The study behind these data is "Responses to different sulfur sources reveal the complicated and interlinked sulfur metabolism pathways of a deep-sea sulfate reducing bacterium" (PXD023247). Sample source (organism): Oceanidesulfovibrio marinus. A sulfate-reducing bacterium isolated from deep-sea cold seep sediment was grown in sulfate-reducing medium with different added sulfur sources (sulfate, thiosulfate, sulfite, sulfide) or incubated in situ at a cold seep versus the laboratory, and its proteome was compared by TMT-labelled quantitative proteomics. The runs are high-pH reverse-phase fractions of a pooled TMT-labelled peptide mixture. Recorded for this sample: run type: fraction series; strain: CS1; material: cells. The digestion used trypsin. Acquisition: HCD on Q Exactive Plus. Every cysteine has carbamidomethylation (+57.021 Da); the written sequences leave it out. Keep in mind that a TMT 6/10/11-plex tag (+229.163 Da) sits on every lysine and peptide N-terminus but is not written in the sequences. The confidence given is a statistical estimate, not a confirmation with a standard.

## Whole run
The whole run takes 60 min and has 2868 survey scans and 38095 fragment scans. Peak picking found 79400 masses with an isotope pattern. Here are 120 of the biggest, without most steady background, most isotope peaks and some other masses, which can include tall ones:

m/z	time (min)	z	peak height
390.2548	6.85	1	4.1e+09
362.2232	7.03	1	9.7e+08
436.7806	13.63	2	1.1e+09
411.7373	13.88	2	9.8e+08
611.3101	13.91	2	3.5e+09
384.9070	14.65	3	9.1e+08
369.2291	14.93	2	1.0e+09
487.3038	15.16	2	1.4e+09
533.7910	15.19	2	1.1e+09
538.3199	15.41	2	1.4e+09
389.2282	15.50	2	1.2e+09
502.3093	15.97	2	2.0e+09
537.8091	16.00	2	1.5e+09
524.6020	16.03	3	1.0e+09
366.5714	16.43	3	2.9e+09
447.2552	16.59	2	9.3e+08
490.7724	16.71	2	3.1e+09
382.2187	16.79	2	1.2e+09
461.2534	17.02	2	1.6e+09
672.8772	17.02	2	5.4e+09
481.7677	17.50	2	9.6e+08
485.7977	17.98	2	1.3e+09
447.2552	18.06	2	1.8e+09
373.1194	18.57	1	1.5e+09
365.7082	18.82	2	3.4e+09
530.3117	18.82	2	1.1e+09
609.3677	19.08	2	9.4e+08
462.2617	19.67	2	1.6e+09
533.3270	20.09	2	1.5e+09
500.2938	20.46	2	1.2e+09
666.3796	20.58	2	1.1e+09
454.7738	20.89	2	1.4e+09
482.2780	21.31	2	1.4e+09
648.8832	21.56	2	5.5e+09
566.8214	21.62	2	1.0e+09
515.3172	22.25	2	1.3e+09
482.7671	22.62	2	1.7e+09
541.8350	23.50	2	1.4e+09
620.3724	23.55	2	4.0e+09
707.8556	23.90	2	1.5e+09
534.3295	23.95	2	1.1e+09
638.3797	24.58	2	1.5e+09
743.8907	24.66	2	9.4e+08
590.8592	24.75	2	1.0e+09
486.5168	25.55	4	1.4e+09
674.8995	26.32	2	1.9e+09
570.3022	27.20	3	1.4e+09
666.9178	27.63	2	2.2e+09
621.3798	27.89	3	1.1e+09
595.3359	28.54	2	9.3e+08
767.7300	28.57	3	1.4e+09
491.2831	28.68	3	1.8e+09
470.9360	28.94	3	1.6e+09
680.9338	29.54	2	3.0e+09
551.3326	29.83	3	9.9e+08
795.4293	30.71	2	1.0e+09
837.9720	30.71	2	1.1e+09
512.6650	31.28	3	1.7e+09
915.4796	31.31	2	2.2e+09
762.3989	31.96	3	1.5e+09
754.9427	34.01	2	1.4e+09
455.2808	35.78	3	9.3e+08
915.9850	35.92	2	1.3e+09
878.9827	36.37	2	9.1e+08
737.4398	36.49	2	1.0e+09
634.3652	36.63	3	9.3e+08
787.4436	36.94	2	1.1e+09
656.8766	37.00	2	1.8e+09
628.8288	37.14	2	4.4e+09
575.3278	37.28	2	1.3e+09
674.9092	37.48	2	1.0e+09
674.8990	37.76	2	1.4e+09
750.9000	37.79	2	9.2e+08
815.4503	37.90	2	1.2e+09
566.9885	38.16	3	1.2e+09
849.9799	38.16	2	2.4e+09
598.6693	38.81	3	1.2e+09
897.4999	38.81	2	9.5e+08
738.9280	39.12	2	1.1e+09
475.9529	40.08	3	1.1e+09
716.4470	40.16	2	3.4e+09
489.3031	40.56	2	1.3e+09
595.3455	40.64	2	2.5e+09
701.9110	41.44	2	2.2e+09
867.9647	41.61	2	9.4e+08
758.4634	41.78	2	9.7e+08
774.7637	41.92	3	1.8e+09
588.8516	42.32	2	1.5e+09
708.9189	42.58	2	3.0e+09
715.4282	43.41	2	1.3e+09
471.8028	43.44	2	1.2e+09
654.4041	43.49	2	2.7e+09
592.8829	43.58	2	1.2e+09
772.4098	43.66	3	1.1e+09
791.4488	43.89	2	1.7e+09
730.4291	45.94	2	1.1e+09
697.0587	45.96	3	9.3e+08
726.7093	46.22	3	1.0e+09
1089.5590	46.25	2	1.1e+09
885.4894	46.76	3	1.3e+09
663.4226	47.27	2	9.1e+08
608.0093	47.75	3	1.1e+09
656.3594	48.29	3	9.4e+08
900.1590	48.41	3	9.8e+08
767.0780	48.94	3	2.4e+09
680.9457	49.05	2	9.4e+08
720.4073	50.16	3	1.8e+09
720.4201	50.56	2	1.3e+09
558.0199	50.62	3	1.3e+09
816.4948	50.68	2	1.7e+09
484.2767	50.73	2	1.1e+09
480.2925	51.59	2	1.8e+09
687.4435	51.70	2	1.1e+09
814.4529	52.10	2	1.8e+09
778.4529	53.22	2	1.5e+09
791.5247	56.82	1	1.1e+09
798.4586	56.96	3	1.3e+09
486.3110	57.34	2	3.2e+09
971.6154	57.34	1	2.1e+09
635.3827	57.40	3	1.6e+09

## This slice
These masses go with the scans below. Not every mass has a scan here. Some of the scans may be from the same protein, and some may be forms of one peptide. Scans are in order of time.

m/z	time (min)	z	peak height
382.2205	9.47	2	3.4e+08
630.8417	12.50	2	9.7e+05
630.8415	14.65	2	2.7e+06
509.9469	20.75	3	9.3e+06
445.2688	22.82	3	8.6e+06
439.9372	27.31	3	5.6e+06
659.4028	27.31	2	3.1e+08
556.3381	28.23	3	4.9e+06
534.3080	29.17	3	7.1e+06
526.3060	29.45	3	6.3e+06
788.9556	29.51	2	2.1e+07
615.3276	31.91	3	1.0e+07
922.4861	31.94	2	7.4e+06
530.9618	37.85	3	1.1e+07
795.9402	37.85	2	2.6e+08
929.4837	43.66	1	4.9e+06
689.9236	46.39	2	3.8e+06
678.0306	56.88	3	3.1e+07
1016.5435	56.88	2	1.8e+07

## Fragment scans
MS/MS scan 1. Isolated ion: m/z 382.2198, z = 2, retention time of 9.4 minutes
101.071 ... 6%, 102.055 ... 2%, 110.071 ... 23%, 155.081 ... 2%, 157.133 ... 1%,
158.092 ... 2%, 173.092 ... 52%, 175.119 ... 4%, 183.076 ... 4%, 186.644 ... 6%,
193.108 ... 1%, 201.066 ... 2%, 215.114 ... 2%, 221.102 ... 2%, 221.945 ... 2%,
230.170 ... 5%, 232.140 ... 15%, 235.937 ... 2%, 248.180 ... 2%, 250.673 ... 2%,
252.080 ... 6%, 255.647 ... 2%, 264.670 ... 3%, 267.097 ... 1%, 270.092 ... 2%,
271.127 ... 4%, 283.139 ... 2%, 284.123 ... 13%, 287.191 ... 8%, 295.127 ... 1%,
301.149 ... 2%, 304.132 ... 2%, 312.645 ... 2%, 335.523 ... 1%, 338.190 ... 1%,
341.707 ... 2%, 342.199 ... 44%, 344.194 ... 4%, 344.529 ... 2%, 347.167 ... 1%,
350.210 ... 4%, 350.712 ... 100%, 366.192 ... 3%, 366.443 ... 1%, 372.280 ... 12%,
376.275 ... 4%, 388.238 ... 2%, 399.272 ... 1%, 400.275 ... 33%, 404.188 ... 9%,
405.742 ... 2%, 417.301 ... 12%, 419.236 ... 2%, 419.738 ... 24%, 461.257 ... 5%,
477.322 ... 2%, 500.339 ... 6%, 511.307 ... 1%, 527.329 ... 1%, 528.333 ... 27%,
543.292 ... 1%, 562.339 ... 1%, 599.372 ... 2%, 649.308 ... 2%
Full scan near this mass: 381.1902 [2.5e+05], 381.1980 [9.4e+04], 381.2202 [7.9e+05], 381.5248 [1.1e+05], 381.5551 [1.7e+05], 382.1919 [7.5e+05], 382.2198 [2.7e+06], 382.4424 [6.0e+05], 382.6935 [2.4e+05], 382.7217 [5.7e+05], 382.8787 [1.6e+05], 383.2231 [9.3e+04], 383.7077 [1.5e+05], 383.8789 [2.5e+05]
Ranked matches: not identified

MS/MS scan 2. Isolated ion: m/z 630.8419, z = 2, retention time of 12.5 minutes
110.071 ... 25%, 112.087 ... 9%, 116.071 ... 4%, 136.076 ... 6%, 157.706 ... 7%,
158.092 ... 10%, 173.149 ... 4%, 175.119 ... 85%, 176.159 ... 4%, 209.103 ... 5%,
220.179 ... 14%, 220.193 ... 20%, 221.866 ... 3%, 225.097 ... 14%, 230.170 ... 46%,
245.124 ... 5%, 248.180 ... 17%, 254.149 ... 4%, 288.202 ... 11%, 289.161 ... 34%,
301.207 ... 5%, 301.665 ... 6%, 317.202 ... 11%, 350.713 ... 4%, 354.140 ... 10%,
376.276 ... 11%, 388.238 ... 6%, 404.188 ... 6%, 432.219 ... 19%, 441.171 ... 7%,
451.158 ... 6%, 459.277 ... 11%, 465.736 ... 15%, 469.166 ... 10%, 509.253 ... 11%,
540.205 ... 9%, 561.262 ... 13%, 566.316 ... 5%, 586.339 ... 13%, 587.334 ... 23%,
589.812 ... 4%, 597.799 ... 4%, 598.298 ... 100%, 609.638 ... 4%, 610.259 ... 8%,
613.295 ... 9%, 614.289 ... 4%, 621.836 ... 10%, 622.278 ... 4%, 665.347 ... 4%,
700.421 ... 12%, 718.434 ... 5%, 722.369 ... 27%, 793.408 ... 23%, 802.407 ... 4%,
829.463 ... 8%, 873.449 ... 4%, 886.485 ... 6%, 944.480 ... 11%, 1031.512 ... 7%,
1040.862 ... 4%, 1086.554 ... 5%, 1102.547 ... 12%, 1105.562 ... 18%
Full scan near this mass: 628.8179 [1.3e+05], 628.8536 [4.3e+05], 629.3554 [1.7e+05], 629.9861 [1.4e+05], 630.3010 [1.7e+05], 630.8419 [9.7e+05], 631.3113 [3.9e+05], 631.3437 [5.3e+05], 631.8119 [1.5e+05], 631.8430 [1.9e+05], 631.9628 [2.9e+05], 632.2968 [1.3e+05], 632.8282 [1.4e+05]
Ranked matches:
* SAAQLQ[+0.9840]GAER (0.99)
Peaks accounted for: y_1+ at 175.119, y_4+ at 432.219, y_5+ at 561.262, y_7+ at 802.407, y_8+ at 873.449, y_9+ at 944.480, b_1+ at 317.202, b_2+ at 388.238, b_3+ at 459.277, b_4+ at 587.334, b_5+ at 700.421, b_6+ at 829.463, b_7+ at 886.485, b_9+ at 1086.554, y_1-NH3+ at 158.092, precursor-H2O++ at 621.836, imm R-NH3 at 112.087, tag ion at 230.170

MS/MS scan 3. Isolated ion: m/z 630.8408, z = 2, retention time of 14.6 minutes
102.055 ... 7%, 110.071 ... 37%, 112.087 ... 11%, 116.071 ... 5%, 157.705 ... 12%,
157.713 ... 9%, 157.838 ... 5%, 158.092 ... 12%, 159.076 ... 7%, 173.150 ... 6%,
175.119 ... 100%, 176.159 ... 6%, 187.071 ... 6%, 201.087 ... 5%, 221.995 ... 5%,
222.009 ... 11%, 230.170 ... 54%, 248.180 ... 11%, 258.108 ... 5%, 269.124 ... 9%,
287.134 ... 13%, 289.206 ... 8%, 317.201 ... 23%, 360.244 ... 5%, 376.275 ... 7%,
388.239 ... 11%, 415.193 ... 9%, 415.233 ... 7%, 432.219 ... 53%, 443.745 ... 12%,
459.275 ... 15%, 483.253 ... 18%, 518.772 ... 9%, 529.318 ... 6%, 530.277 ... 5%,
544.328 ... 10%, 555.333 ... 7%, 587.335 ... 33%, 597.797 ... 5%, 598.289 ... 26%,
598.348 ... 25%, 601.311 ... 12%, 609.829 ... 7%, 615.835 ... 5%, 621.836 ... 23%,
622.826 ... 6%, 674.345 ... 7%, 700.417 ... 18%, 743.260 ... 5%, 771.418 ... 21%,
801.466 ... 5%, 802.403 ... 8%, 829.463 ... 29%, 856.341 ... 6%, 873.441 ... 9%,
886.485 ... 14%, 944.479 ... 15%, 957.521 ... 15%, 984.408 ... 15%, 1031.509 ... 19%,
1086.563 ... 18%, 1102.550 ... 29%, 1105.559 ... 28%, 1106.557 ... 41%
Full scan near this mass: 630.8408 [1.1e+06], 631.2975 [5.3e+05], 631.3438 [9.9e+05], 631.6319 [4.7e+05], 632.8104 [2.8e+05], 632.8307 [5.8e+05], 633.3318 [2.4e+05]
The same precursor as scan 2, but 2 min later. Recurring here: scan 2's b_6+, b_7+, b_9+, y_1+, y_4+, y_7+, y_8+ and y_9+.
Ranked matches:
* SAAQLQ[+0.9840]GAER (0.99)
Peaks accounted for: y_1+ at 175.119, y_4+ at 432.219, y_6+ at 674.345, y_7+ at 802.403, y_8+ at 873.441, y_9+ at 944.479, b_1+ at 317.201, b_2+ at 388.239, b_3+ at 459.275, b_4+ at 587.335, b_5+ at 700.417, b_6+ at 829.463, b_7+ at 886.485, b_8+ at 957.521, b_9+ at 1086.563, y_1-NH3+ at 158.092, y_2-NH3+ at 287.134, y_4-NH3+ at 415.193, a_1+ at 289.206, a_2+ at 360.244, a_6+ at 801.466, precursor-H2O++ at 621.836, int. Q[+0.9840]G-CO at 159.076, int. Q[+0.9840]G at 187.071, int. AE at 201.087, int. Q[+0.9840]GA at 258.108, imm E at 102.055, imm R-NH3 at 112.087, tag ion at 230.170

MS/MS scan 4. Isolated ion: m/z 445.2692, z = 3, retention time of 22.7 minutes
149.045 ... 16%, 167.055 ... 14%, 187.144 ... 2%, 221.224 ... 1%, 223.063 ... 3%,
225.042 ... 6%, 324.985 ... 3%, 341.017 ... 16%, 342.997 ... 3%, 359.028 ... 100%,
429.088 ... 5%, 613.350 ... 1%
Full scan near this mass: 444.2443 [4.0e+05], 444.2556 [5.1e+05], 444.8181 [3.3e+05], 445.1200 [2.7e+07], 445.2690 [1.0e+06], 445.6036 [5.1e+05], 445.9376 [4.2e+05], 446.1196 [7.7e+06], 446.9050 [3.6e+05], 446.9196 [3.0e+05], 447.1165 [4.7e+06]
Ranked matches:
* TPQGVVM[+15.9949]K (0.60)
Peaks accounted for: b_4+ at 613.350

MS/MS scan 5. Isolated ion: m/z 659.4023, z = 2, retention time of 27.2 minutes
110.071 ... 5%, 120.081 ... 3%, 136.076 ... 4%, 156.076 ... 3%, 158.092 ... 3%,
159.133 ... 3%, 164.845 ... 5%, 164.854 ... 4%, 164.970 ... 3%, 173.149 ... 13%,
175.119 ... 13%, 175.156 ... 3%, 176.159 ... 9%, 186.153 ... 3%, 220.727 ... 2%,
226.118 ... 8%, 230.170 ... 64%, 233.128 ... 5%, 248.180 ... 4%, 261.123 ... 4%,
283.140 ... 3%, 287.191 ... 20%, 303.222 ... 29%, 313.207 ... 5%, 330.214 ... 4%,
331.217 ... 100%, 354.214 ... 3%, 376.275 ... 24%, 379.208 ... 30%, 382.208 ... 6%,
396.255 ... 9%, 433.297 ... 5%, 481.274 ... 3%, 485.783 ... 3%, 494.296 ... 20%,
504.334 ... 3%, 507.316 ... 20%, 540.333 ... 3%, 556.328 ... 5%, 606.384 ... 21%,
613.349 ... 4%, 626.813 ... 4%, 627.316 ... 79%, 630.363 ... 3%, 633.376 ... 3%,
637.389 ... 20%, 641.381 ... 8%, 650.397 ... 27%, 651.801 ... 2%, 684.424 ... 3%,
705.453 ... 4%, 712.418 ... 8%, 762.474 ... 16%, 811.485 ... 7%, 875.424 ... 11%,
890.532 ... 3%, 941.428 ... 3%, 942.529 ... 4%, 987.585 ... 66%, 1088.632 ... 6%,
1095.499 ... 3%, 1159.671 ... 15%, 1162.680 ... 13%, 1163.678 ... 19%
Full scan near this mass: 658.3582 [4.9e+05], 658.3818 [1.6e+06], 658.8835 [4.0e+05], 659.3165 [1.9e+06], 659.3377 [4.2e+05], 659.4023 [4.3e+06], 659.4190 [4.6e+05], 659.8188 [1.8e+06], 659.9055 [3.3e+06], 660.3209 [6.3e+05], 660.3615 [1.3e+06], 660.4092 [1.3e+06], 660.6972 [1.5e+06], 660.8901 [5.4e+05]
Ranked matches:
* TPQGVVMK (0.99)
Peaks accounted for: y_1+ at 376.275, y_2+ at 507.316, y_3+ at 606.384, y_4+ at 705.453, y_5+ at 762.474, y_6+ at 890.532, y_7+ at 987.585, y_7++ at 494.296, b_1+ at 331.217, b_3+ at 556.328, b_4+ at 613.349, b_5+ at 712.418, b_6+ at 811.485, b_7+ at 942.529, y_7-NH3++ at 485.783, a_1+ at 303.222, a_5+ at 684.424, precursor-H2O++ at 650.397, int. PQ at 226.118, int. PQG at 283.140, int. PQGV at 382.208, int. PQGVV at 481.274, tag ion at 230.170

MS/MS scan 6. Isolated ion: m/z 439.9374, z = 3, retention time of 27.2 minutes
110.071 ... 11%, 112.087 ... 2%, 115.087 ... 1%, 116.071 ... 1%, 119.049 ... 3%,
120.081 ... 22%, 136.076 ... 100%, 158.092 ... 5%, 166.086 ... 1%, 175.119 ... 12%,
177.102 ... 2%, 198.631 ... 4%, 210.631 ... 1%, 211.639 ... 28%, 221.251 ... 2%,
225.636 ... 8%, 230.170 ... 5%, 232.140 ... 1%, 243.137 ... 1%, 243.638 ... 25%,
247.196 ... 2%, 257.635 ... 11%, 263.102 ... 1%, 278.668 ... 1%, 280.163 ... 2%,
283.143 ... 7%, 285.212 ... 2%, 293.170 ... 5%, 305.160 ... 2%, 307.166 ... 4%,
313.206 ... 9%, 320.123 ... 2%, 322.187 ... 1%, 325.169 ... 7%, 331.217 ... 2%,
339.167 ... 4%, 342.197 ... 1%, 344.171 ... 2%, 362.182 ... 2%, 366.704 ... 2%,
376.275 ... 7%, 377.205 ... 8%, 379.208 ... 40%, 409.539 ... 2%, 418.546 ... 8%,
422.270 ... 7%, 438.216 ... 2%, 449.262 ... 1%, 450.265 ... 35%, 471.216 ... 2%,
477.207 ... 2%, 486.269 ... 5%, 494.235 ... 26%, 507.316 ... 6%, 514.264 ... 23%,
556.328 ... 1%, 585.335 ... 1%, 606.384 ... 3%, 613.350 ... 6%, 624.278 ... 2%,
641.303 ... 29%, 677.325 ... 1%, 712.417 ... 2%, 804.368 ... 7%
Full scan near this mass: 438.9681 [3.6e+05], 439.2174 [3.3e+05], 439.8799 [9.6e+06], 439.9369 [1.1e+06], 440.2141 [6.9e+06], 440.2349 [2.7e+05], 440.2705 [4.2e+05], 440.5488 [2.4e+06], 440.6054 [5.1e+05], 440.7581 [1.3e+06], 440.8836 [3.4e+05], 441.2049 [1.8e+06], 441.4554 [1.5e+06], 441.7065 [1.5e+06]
The same neutral mass as scan 5, at another charge and at about the same time. Recurring here: scan 5's b_1+, b_3+, b_4+, b_5+, y_1+, y_2+ and y_3+.
Ranked matches:
* TPQGVVMK (0.90)
Peaks accounted for: y_1+ at 376.275, y_2+ at 507.316, y_3+ at 606.384, b_1+ at 331.217, b_3+ at 556.328, b_4+ at 613.350, b_5+ at 712.417, tag ion at 230.170

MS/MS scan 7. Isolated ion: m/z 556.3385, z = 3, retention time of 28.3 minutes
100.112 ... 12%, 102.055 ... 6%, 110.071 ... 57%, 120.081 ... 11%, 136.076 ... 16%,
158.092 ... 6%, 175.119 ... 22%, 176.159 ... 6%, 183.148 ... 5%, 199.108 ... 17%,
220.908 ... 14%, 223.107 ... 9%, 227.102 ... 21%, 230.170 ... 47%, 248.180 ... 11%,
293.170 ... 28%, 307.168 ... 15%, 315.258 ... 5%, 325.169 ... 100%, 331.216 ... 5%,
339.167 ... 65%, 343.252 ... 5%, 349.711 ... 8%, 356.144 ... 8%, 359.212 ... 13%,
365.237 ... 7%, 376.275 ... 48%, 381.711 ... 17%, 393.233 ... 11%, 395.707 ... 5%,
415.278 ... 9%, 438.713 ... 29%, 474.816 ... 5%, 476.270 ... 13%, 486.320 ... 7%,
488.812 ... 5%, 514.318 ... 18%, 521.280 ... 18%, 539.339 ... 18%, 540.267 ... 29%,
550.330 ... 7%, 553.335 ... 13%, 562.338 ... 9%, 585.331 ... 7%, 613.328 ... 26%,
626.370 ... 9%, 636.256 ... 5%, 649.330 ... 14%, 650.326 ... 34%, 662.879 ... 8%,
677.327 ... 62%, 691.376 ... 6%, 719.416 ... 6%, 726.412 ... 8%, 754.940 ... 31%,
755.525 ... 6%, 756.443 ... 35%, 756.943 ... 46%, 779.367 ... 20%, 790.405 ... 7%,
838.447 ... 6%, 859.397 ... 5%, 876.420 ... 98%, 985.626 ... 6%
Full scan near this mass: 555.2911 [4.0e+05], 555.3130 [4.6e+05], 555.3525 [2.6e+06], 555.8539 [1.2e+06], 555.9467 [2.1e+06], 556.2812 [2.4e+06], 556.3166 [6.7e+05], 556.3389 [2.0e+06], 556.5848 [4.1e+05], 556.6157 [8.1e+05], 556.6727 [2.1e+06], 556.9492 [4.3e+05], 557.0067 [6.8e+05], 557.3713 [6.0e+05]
Ranked matches:
* IKEFEGEK (0.90)
Peaks accounted for: y_1+ at 376.275, y_3+ at 562.338, y_4+ at 691.376, y_5+ at 838.447, y_7++ at 662.879, b_1+ at 343.252, b_3++ at 415.278, b_4++ at 488.812, b_5++ at 553.335, a_1+ at 315.258, precursor-H2O+++ at 550.330, imm E at 102.055, imm F at 120.081, tag ion at 230.170
Probable co-eluting peptide: YM[+15.9949]HLPEEAQFR, 3+, precursor 555.95. Ions: y_1+ at 175.119, y_4+ at 521.280, b_2+ at 540.267, y_5+ at 650.326, b_3+ at 677.327, y_6+ at 779.367, b_4+ at 790.405, y_7+ at 876.420

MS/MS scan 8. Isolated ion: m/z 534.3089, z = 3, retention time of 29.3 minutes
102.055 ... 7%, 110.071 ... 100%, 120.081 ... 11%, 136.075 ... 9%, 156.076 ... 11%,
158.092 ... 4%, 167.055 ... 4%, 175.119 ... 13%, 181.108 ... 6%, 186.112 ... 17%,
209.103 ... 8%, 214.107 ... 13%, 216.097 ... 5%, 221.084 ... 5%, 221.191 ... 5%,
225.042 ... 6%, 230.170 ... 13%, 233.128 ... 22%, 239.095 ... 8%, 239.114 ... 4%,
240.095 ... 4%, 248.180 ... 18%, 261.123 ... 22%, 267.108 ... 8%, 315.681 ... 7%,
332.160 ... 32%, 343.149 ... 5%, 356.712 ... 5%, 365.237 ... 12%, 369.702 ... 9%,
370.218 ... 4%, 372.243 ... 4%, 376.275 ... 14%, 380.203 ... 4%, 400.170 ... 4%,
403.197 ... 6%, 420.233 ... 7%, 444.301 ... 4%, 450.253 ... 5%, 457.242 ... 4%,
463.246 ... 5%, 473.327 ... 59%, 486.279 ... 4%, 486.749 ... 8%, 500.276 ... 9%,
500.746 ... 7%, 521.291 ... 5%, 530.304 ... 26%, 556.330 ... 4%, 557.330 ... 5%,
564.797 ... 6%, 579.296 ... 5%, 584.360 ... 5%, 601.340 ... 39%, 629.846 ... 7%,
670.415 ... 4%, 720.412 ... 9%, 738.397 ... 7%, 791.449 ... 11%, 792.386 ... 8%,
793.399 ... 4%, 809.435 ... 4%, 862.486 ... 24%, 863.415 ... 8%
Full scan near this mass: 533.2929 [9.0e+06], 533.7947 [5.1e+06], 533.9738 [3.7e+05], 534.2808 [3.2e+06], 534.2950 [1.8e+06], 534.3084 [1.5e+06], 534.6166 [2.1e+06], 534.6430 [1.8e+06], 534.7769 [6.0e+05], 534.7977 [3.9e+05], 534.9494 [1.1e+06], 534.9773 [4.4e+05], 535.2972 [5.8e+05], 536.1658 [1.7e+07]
Ranked matches:
* TLFEAAHEPK (0.99)
Peaks accounted for: y_1+ at 376.275, y_2+ at 473.327, y_4++ at 370.218, b_2+ at 444.301, b_4+ at 720.412, b_5+ at 791.449, b_6+ at 862.486, b_7++ at 500.276, b_8++ at 564.797, y_3-H2O+ at 584.360, imm E at 102.055, imm H at 110.071, imm F at 120.081, tag ion at 230.170

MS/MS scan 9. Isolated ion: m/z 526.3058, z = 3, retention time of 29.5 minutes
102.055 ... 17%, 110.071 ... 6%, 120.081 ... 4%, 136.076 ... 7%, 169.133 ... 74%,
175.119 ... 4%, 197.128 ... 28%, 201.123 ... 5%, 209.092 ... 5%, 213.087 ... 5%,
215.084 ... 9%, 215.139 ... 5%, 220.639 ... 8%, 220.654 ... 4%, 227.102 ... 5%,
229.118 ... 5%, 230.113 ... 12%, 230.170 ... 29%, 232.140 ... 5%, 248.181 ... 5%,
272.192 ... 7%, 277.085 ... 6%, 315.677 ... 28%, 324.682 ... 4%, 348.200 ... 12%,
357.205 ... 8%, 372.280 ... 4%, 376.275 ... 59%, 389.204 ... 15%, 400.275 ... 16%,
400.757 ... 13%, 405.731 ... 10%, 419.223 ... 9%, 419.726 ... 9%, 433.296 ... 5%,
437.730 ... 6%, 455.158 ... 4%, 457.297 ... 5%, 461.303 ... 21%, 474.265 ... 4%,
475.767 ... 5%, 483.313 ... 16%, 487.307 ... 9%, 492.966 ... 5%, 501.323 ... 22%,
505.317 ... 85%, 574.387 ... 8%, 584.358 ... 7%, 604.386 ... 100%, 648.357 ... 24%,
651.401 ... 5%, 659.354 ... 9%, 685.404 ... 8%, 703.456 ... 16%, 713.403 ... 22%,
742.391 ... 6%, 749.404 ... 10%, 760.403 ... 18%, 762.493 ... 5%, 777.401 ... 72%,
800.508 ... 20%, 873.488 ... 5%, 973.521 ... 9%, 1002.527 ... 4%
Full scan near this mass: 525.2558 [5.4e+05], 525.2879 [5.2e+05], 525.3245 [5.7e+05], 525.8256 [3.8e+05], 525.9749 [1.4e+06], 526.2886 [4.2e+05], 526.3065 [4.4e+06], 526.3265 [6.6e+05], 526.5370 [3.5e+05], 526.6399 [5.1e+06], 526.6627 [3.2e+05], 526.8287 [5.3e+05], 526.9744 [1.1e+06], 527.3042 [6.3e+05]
Ranked matches:
* GITM[+15.9949]EPVVEK (0.99)
Peaks accounted for: y_1+ at 376.275, y_2+ at 505.317, y_3+ at 604.386, y_4+ at 703.456, y_5+ at 800.508, y_5++ at 400.757, b_2+ at 400.275, b_3+ at 501.323, b_4+ at 648.357, b_5+ at 777.401, b_7+ at 973.521, y_2-H2O+ at 487.307, b_3-H2O+ at 483.313, b_4-CH4SO+ at 584.358, b_5-CH4SO+ at 713.403, a_2+ at 372.280, a_5+ at 749.404, int. PV-CO at 169.133, int. PV at 197.128, int. VE-CO at 201.123, int. EP-H2O at 209.092, int. IT at 215.139, int. EP at 227.102, int. VE at 229.118, int. M[+15.9949]E at 277.085, imm E at 102.055, tag ion at 230.170

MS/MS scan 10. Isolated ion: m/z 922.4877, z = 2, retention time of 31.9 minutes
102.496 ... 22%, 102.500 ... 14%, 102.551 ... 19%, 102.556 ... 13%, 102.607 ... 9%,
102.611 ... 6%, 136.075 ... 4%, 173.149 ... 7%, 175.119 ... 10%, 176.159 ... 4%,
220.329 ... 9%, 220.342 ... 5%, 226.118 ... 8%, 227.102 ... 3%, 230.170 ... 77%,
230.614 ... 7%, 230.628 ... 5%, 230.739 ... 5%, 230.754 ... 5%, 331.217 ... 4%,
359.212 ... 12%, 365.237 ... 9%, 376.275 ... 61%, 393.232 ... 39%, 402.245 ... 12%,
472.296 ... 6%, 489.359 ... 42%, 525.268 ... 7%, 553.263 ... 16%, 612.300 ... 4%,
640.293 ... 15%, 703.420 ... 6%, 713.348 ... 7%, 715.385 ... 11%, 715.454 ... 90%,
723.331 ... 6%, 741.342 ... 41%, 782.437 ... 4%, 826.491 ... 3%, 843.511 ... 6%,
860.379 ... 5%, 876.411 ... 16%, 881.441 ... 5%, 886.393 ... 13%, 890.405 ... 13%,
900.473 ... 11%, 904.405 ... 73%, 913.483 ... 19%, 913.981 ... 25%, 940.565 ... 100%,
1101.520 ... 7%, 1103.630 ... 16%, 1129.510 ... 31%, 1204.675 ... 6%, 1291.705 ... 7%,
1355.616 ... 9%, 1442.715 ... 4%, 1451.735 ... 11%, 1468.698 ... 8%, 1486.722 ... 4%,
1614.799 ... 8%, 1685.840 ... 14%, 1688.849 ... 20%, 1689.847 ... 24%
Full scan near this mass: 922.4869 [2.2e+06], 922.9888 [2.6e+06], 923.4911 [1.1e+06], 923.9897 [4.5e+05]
Ranked matches:
* YCSTYPQPELK (0.99)
Peaks accounted for: y_1+ at 376.275, y_2+ at 489.359, y_4+ at 715.454, y_5+ at 843.511, y_6+ at 940.565, y_7+ at 1103.630, y_8+ at 1204.675, y_9+ at 1291.705, y_10+ at 1451.735, b_1+ at 393.232, b_2+ at 553.263, b_3+ at 640.293, b_4+ at 741.342, b_5+ at 904.405, b_7+ at 1129.510, b_9+ at 1355.616, b_10+ at 1468.698, y_5-NH3+ at 826.491, b_4-H2O+ at 723.331, b_5-H2O+ at 886.393, a_1+ at 365.237, a_2+ at 525.268, a_3+ at 612.300, a_4+ at 713.348, a_5+ at 876.411, a_7+ at 1101.520, precursor-H2O++ at 913.483, int. PQ at 226.118, int. PE at 227.102, imm Y at 136.075, tag ion at 230.170, precursor-H2O++ iso1 at 913.981

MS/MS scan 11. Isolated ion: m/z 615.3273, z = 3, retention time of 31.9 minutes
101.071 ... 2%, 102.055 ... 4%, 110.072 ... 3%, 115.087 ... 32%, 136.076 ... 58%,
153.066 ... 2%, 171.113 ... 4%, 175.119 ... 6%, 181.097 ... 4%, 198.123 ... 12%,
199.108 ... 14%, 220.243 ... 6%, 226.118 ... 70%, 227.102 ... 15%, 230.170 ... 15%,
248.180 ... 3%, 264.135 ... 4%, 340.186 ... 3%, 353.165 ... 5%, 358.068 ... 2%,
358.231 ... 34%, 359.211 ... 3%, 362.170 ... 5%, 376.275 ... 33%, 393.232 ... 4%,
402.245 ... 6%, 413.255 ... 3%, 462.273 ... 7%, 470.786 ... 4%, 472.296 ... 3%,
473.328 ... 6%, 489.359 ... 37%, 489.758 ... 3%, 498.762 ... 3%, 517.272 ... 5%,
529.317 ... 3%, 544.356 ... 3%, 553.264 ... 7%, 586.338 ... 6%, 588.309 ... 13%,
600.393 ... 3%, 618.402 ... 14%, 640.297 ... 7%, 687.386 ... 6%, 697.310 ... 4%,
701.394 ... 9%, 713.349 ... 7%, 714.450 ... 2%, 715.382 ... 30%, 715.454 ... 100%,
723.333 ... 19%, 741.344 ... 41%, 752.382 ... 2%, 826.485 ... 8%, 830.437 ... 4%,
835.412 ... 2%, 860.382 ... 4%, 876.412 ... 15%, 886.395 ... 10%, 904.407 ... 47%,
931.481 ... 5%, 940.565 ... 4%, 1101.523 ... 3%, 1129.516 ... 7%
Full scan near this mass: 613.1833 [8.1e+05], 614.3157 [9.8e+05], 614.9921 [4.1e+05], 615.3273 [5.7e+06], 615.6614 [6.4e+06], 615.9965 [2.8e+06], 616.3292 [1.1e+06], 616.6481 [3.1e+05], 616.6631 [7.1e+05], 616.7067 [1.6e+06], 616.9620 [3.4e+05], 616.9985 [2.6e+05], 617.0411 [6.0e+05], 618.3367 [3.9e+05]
Same neutral mass as scan 10, at another charge and at about the same time. Shared peaks include that scan's b_3+, b_4+, b_5+, b_7+, y_1+, y_2+, y_4+ and y_6+.
Ranked matches:
* YCSTYPQPELK (0.99)
Peaks accounted for: y_1+ at 376.275, y_2+ at 489.359, y_3+ at 618.402, y_4+ at 715.454, y_4++ at 358.231, y_6+ at 940.565, y_6++ at 470.786, b_1+ at 393.232, b_2+ at 553.264, b_3+ at 640.297, b_4+ at 741.344, b_5+ at 904.407, b_7+ at 1129.516, y_3-H2O+ at 600.393, y_5-NH3+ at 826.485, y_5-H2O++ at 413.255, y_6-NH3++ at 462.273, b_4-H2O+ at 723.333, b_5-H2O+ at 886.395, a_4+ at 713.349, a_5+ at 876.412, a_7+ at 1101.523, int. PQ-CO at 198.123, int. PE-CO at 199.108, int. PQ at 226.118, int. PE at 227.102, int. PEL at 340.186, int. TYP at 362.170, imm Q at 101.071, imm E at 102.055, imm Y at 136.076, tag ion at 230.170

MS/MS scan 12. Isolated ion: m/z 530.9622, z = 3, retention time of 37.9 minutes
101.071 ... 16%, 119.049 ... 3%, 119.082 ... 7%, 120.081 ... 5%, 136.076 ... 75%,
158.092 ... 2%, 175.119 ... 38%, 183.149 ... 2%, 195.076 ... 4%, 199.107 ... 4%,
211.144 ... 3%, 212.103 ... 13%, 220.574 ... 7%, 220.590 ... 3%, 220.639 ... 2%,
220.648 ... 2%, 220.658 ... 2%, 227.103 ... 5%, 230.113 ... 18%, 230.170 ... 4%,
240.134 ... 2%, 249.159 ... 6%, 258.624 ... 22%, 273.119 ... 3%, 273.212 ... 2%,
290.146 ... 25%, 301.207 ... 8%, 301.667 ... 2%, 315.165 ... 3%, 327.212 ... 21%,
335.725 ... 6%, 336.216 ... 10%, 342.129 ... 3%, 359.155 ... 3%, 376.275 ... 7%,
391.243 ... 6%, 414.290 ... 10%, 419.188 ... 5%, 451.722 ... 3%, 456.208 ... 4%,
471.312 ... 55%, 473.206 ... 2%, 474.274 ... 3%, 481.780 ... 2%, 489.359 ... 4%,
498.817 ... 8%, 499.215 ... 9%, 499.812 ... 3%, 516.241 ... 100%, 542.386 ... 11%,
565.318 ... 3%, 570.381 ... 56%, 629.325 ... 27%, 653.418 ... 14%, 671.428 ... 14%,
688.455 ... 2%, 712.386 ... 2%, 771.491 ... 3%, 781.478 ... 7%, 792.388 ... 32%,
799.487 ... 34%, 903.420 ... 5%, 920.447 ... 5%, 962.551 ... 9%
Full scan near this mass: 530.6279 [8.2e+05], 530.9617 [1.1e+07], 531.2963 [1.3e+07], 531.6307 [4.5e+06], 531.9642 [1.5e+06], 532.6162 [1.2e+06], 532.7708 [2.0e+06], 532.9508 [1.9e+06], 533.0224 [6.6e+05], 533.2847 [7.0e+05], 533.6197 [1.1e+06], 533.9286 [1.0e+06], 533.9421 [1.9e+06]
Ranked matches:
* ALGVTQYLPEDR (0.99)
Peaks accounted for: y_1+ at 175.119, y_2+ at 290.146, y_3+ at 419.188, y_4+ at 516.241, y_4++ at 258.624, y_5+ at 629.325, y_5++ at 315.165, y_6+ at 792.388, y_7+ at 920.447, b_1+ at 301.207, b_2+ at 414.290, b_3+ at 471.312, b_4+ at 570.381, b_5+ at 671.428, b_6+ at 799.487, b_7+ at 962.551, y_1-NH3+ at 158.092, y_2-NH3+ at 273.119, y_4-NH3+ at 499.215, y_7-NH3+ at 903.420, y_7-H2O++ at 451.722, b_5-H2O+ at 653.418, b_6-H2O+ at 781.478, a_1+ at 273.212, a_4+ at 542.386, a_6+ at 771.491, int. LP-CO at 183.149, int. PE-CO at 199.107, int. LP at 211.144, int. TQ-H2O at 212.103, int. PE at 227.103, int. TQ at 230.113, int. PED at 342.129, imm Q at 101.071, imm Y at 136.076, tag ion at 230.170

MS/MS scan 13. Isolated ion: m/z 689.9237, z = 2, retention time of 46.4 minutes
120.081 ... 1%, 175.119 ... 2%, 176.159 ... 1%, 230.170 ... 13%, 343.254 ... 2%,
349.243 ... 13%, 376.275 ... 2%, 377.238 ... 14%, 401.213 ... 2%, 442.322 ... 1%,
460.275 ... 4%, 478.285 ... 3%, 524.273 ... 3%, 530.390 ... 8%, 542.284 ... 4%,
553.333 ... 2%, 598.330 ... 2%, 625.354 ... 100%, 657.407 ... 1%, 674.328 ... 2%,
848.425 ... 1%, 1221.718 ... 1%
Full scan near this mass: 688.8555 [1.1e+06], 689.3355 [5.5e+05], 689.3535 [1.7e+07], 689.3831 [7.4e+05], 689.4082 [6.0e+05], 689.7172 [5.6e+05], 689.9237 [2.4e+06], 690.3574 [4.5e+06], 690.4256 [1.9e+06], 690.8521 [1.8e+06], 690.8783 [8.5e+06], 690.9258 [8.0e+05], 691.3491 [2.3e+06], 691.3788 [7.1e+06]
Ranked matches:
* LVETLMSK (0.90)
Peaks accounted for: y_1+ at 376.275, b_1+ at 343.254, b_2+ at 442.322, tag ion at 230.170

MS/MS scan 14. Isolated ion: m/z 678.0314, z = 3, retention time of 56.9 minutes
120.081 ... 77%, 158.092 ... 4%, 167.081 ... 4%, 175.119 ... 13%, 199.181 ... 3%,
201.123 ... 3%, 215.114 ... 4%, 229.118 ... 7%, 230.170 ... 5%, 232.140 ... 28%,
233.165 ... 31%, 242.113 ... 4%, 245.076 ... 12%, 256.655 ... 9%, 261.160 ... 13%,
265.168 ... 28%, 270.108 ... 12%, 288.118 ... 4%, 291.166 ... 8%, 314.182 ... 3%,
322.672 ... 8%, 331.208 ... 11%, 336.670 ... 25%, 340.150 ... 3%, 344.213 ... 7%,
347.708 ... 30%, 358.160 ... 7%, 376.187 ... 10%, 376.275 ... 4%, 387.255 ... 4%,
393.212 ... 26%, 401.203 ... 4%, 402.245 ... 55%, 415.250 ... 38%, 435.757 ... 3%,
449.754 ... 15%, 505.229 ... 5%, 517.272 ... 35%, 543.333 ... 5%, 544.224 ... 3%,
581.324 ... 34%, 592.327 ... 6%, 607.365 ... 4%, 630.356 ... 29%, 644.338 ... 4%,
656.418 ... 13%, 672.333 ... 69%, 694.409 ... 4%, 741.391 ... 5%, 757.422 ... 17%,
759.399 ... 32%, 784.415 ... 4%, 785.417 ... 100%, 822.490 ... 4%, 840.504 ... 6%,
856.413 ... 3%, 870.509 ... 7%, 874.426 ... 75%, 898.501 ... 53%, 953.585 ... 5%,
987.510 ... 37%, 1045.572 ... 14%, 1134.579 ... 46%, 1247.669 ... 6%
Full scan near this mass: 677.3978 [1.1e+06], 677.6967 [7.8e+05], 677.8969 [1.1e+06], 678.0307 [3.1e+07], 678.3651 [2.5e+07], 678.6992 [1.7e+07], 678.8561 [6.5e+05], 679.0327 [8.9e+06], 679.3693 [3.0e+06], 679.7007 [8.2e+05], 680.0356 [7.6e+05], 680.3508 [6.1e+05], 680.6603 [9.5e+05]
Ranked matches:
* NAPCLIFIDEIDAVGR (0.99)
Peaks accounted for: y_1+ at 175.119, y_2+ at 232.140, y_3+ at 331.208, y_4+ at 402.245, y_5+ at 517.272, y_6+ at 630.356, y_7+ at 759.399, y_8+ at 874.426, y_9+ at 987.510, y_10+ at 1134.579, y_11+ at 1247.669, b_1+ at 344.213, b_2+ at 415.250, b_4+ at 672.333, b_5+ at 785.417, b_6+ at 898.501, b_7+ at 1045.572, y_1-NH3+ at 158.092, y_2-NH3+ at 215.114, y_3-NH3+ at 314.182, y_7-H2O+ at 741.391, y_8-H2O+ at 856.413, a_2+ at 387.255, a_4+ at 644.338, a_5+ at 757.422, a_6+ at 870.509, int. ID-CO at 201.123, int. ID at 229.118, int. IF-CO at 233.165, int. DE at 245.076, int. IF at 261.160, int. IDE-H2O at 340.150, int. IDE at 358.160, int. FID at 376.187, int. FIDE at 505.229, imm F at 120.081, tag ion at 230.170

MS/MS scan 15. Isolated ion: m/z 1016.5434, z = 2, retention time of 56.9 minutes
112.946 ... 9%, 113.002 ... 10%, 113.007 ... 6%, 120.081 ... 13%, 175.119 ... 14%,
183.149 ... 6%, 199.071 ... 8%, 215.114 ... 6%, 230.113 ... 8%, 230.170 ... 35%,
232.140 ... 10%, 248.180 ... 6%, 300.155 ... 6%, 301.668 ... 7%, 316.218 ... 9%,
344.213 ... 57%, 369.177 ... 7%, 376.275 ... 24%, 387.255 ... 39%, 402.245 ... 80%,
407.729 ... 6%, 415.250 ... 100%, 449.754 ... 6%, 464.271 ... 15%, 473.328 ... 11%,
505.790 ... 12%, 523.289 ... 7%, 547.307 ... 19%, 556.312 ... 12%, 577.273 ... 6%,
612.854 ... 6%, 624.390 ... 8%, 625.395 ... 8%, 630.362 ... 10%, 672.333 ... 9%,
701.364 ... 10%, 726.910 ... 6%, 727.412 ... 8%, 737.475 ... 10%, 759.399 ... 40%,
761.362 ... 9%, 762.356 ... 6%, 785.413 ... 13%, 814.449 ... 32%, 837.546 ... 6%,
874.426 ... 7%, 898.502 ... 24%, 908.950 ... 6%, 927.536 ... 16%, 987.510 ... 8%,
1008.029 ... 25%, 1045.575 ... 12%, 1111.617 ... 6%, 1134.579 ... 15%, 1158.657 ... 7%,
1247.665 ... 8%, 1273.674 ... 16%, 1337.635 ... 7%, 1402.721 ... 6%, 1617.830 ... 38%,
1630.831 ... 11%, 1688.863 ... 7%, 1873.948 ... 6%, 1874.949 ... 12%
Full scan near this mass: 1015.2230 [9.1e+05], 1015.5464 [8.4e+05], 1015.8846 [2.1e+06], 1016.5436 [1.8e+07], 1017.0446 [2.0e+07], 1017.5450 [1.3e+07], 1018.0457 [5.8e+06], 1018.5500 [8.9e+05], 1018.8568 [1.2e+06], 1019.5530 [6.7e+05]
The same neutral mass as scan 14, in a different charge state and at about the same time. The peaks in common include that scan's y_2+, y_4+, y_6+, y_7+, y_8+, y_9+, y_10+ and y_11+.
Ranked matches:
* NAPCLIFIDEIDAVGR (0.99)
Peaks accounted for: y_1+ at 175.119, y_2+ at 232.140, y_4+ at 402.245, y_6+ at 630.362, y_7+ at 759.399, y_8+ at 874.426, y_9+ at 987.510, y_10+ at 1134.579, y_11+ at 1247.665, y_14+ at 1617.830, y_15+ at 1688.863, b_1+ at 344.213, b_2+ at 415.250, b_4+ at 672.333, b_5+ at 785.413, b_6+ at 898.502, b_7+ at 1045.575, b_8+ at 1158.657, b_9+ at 1273.674, b_10+ at 1402.721, b_12+ at 1630.831, y_2-NH3+ at 215.114, a_1+ at 316.218, a_2+ at 387.255, precursor-NH3++ at 1008.029, int. IDA at 300.155, imm F at 120.081, tag ion at 230.170

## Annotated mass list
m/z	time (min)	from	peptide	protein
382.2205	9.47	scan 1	unknown	-
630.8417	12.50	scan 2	SAAQLQ[+0.9840]GAER	Uncharacterized protein (A0A6P1ZLS7)
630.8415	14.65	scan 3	SAAQLQ[+0.9840]GAER	Uncharacterized protein (A0A6P1ZLS7)
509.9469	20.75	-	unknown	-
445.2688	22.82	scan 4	TPQGVVM[+15.9949]K (uncertain)	Uncharacterized protein (A0A6P1ZLS7), if the peptide is right
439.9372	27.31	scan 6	TPQGVVMK	Uncharacterized protein (A0A6P1ZLS7)
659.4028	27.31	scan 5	TPQGVVMK	Uncharacterized protein (A0A6P1ZLS7)
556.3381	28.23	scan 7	IKEFEGEK	Uncharacterized protein (A0A6P1ZLS7)
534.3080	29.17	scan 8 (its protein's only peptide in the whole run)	TLFEAAHEPK	Alpha/beta hydrolase (A0A6P1ZJ35) (rests on one peptide)
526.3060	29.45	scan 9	GITM[+15.9949]EPVVEK	Uncharacterized protein (A0A6P1ZLS7)
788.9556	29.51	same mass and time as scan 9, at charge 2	GITM[+15.9949]EPVVEK	Uncharacterized protein (A0A6P1ZLS7)
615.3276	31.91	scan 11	YCSTYPQPELK	Uncharacterized protein (A0A6P1ZLS7)
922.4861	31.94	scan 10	YCSTYPQPELK	Uncharacterized protein (A0A6P1ZLS7)
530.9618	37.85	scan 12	ALGVTQYLPEDR	ftsH
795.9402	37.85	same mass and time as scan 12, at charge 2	ALGVTQYLPEDR	ftsH
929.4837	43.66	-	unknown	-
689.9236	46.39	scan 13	LVETLMSK	ftsH
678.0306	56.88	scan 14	NAPCLIFIDEIDAVGR	ftsH
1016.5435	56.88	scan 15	NAPCLIFIDEIDAVGR	ftsH

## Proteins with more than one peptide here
- Scans 2, 3, 5, 6, 7, 9, 10 and 11: 5 peptides of Uncharacterized protein (DQK91_05520, A0A6P1ZLS7). These scans cover residues 2-29 and 36-54 of its 91 residues. Scan 4 may belong here too.
- Scans 12, 13, 14 and 15: 3 peptides of ATP-dependent zinc metalloprotease FtsH (ftsH, A0ABX6NET4). These scans cover residues 79-86, 244-259 and 443-454 of its 668 residues.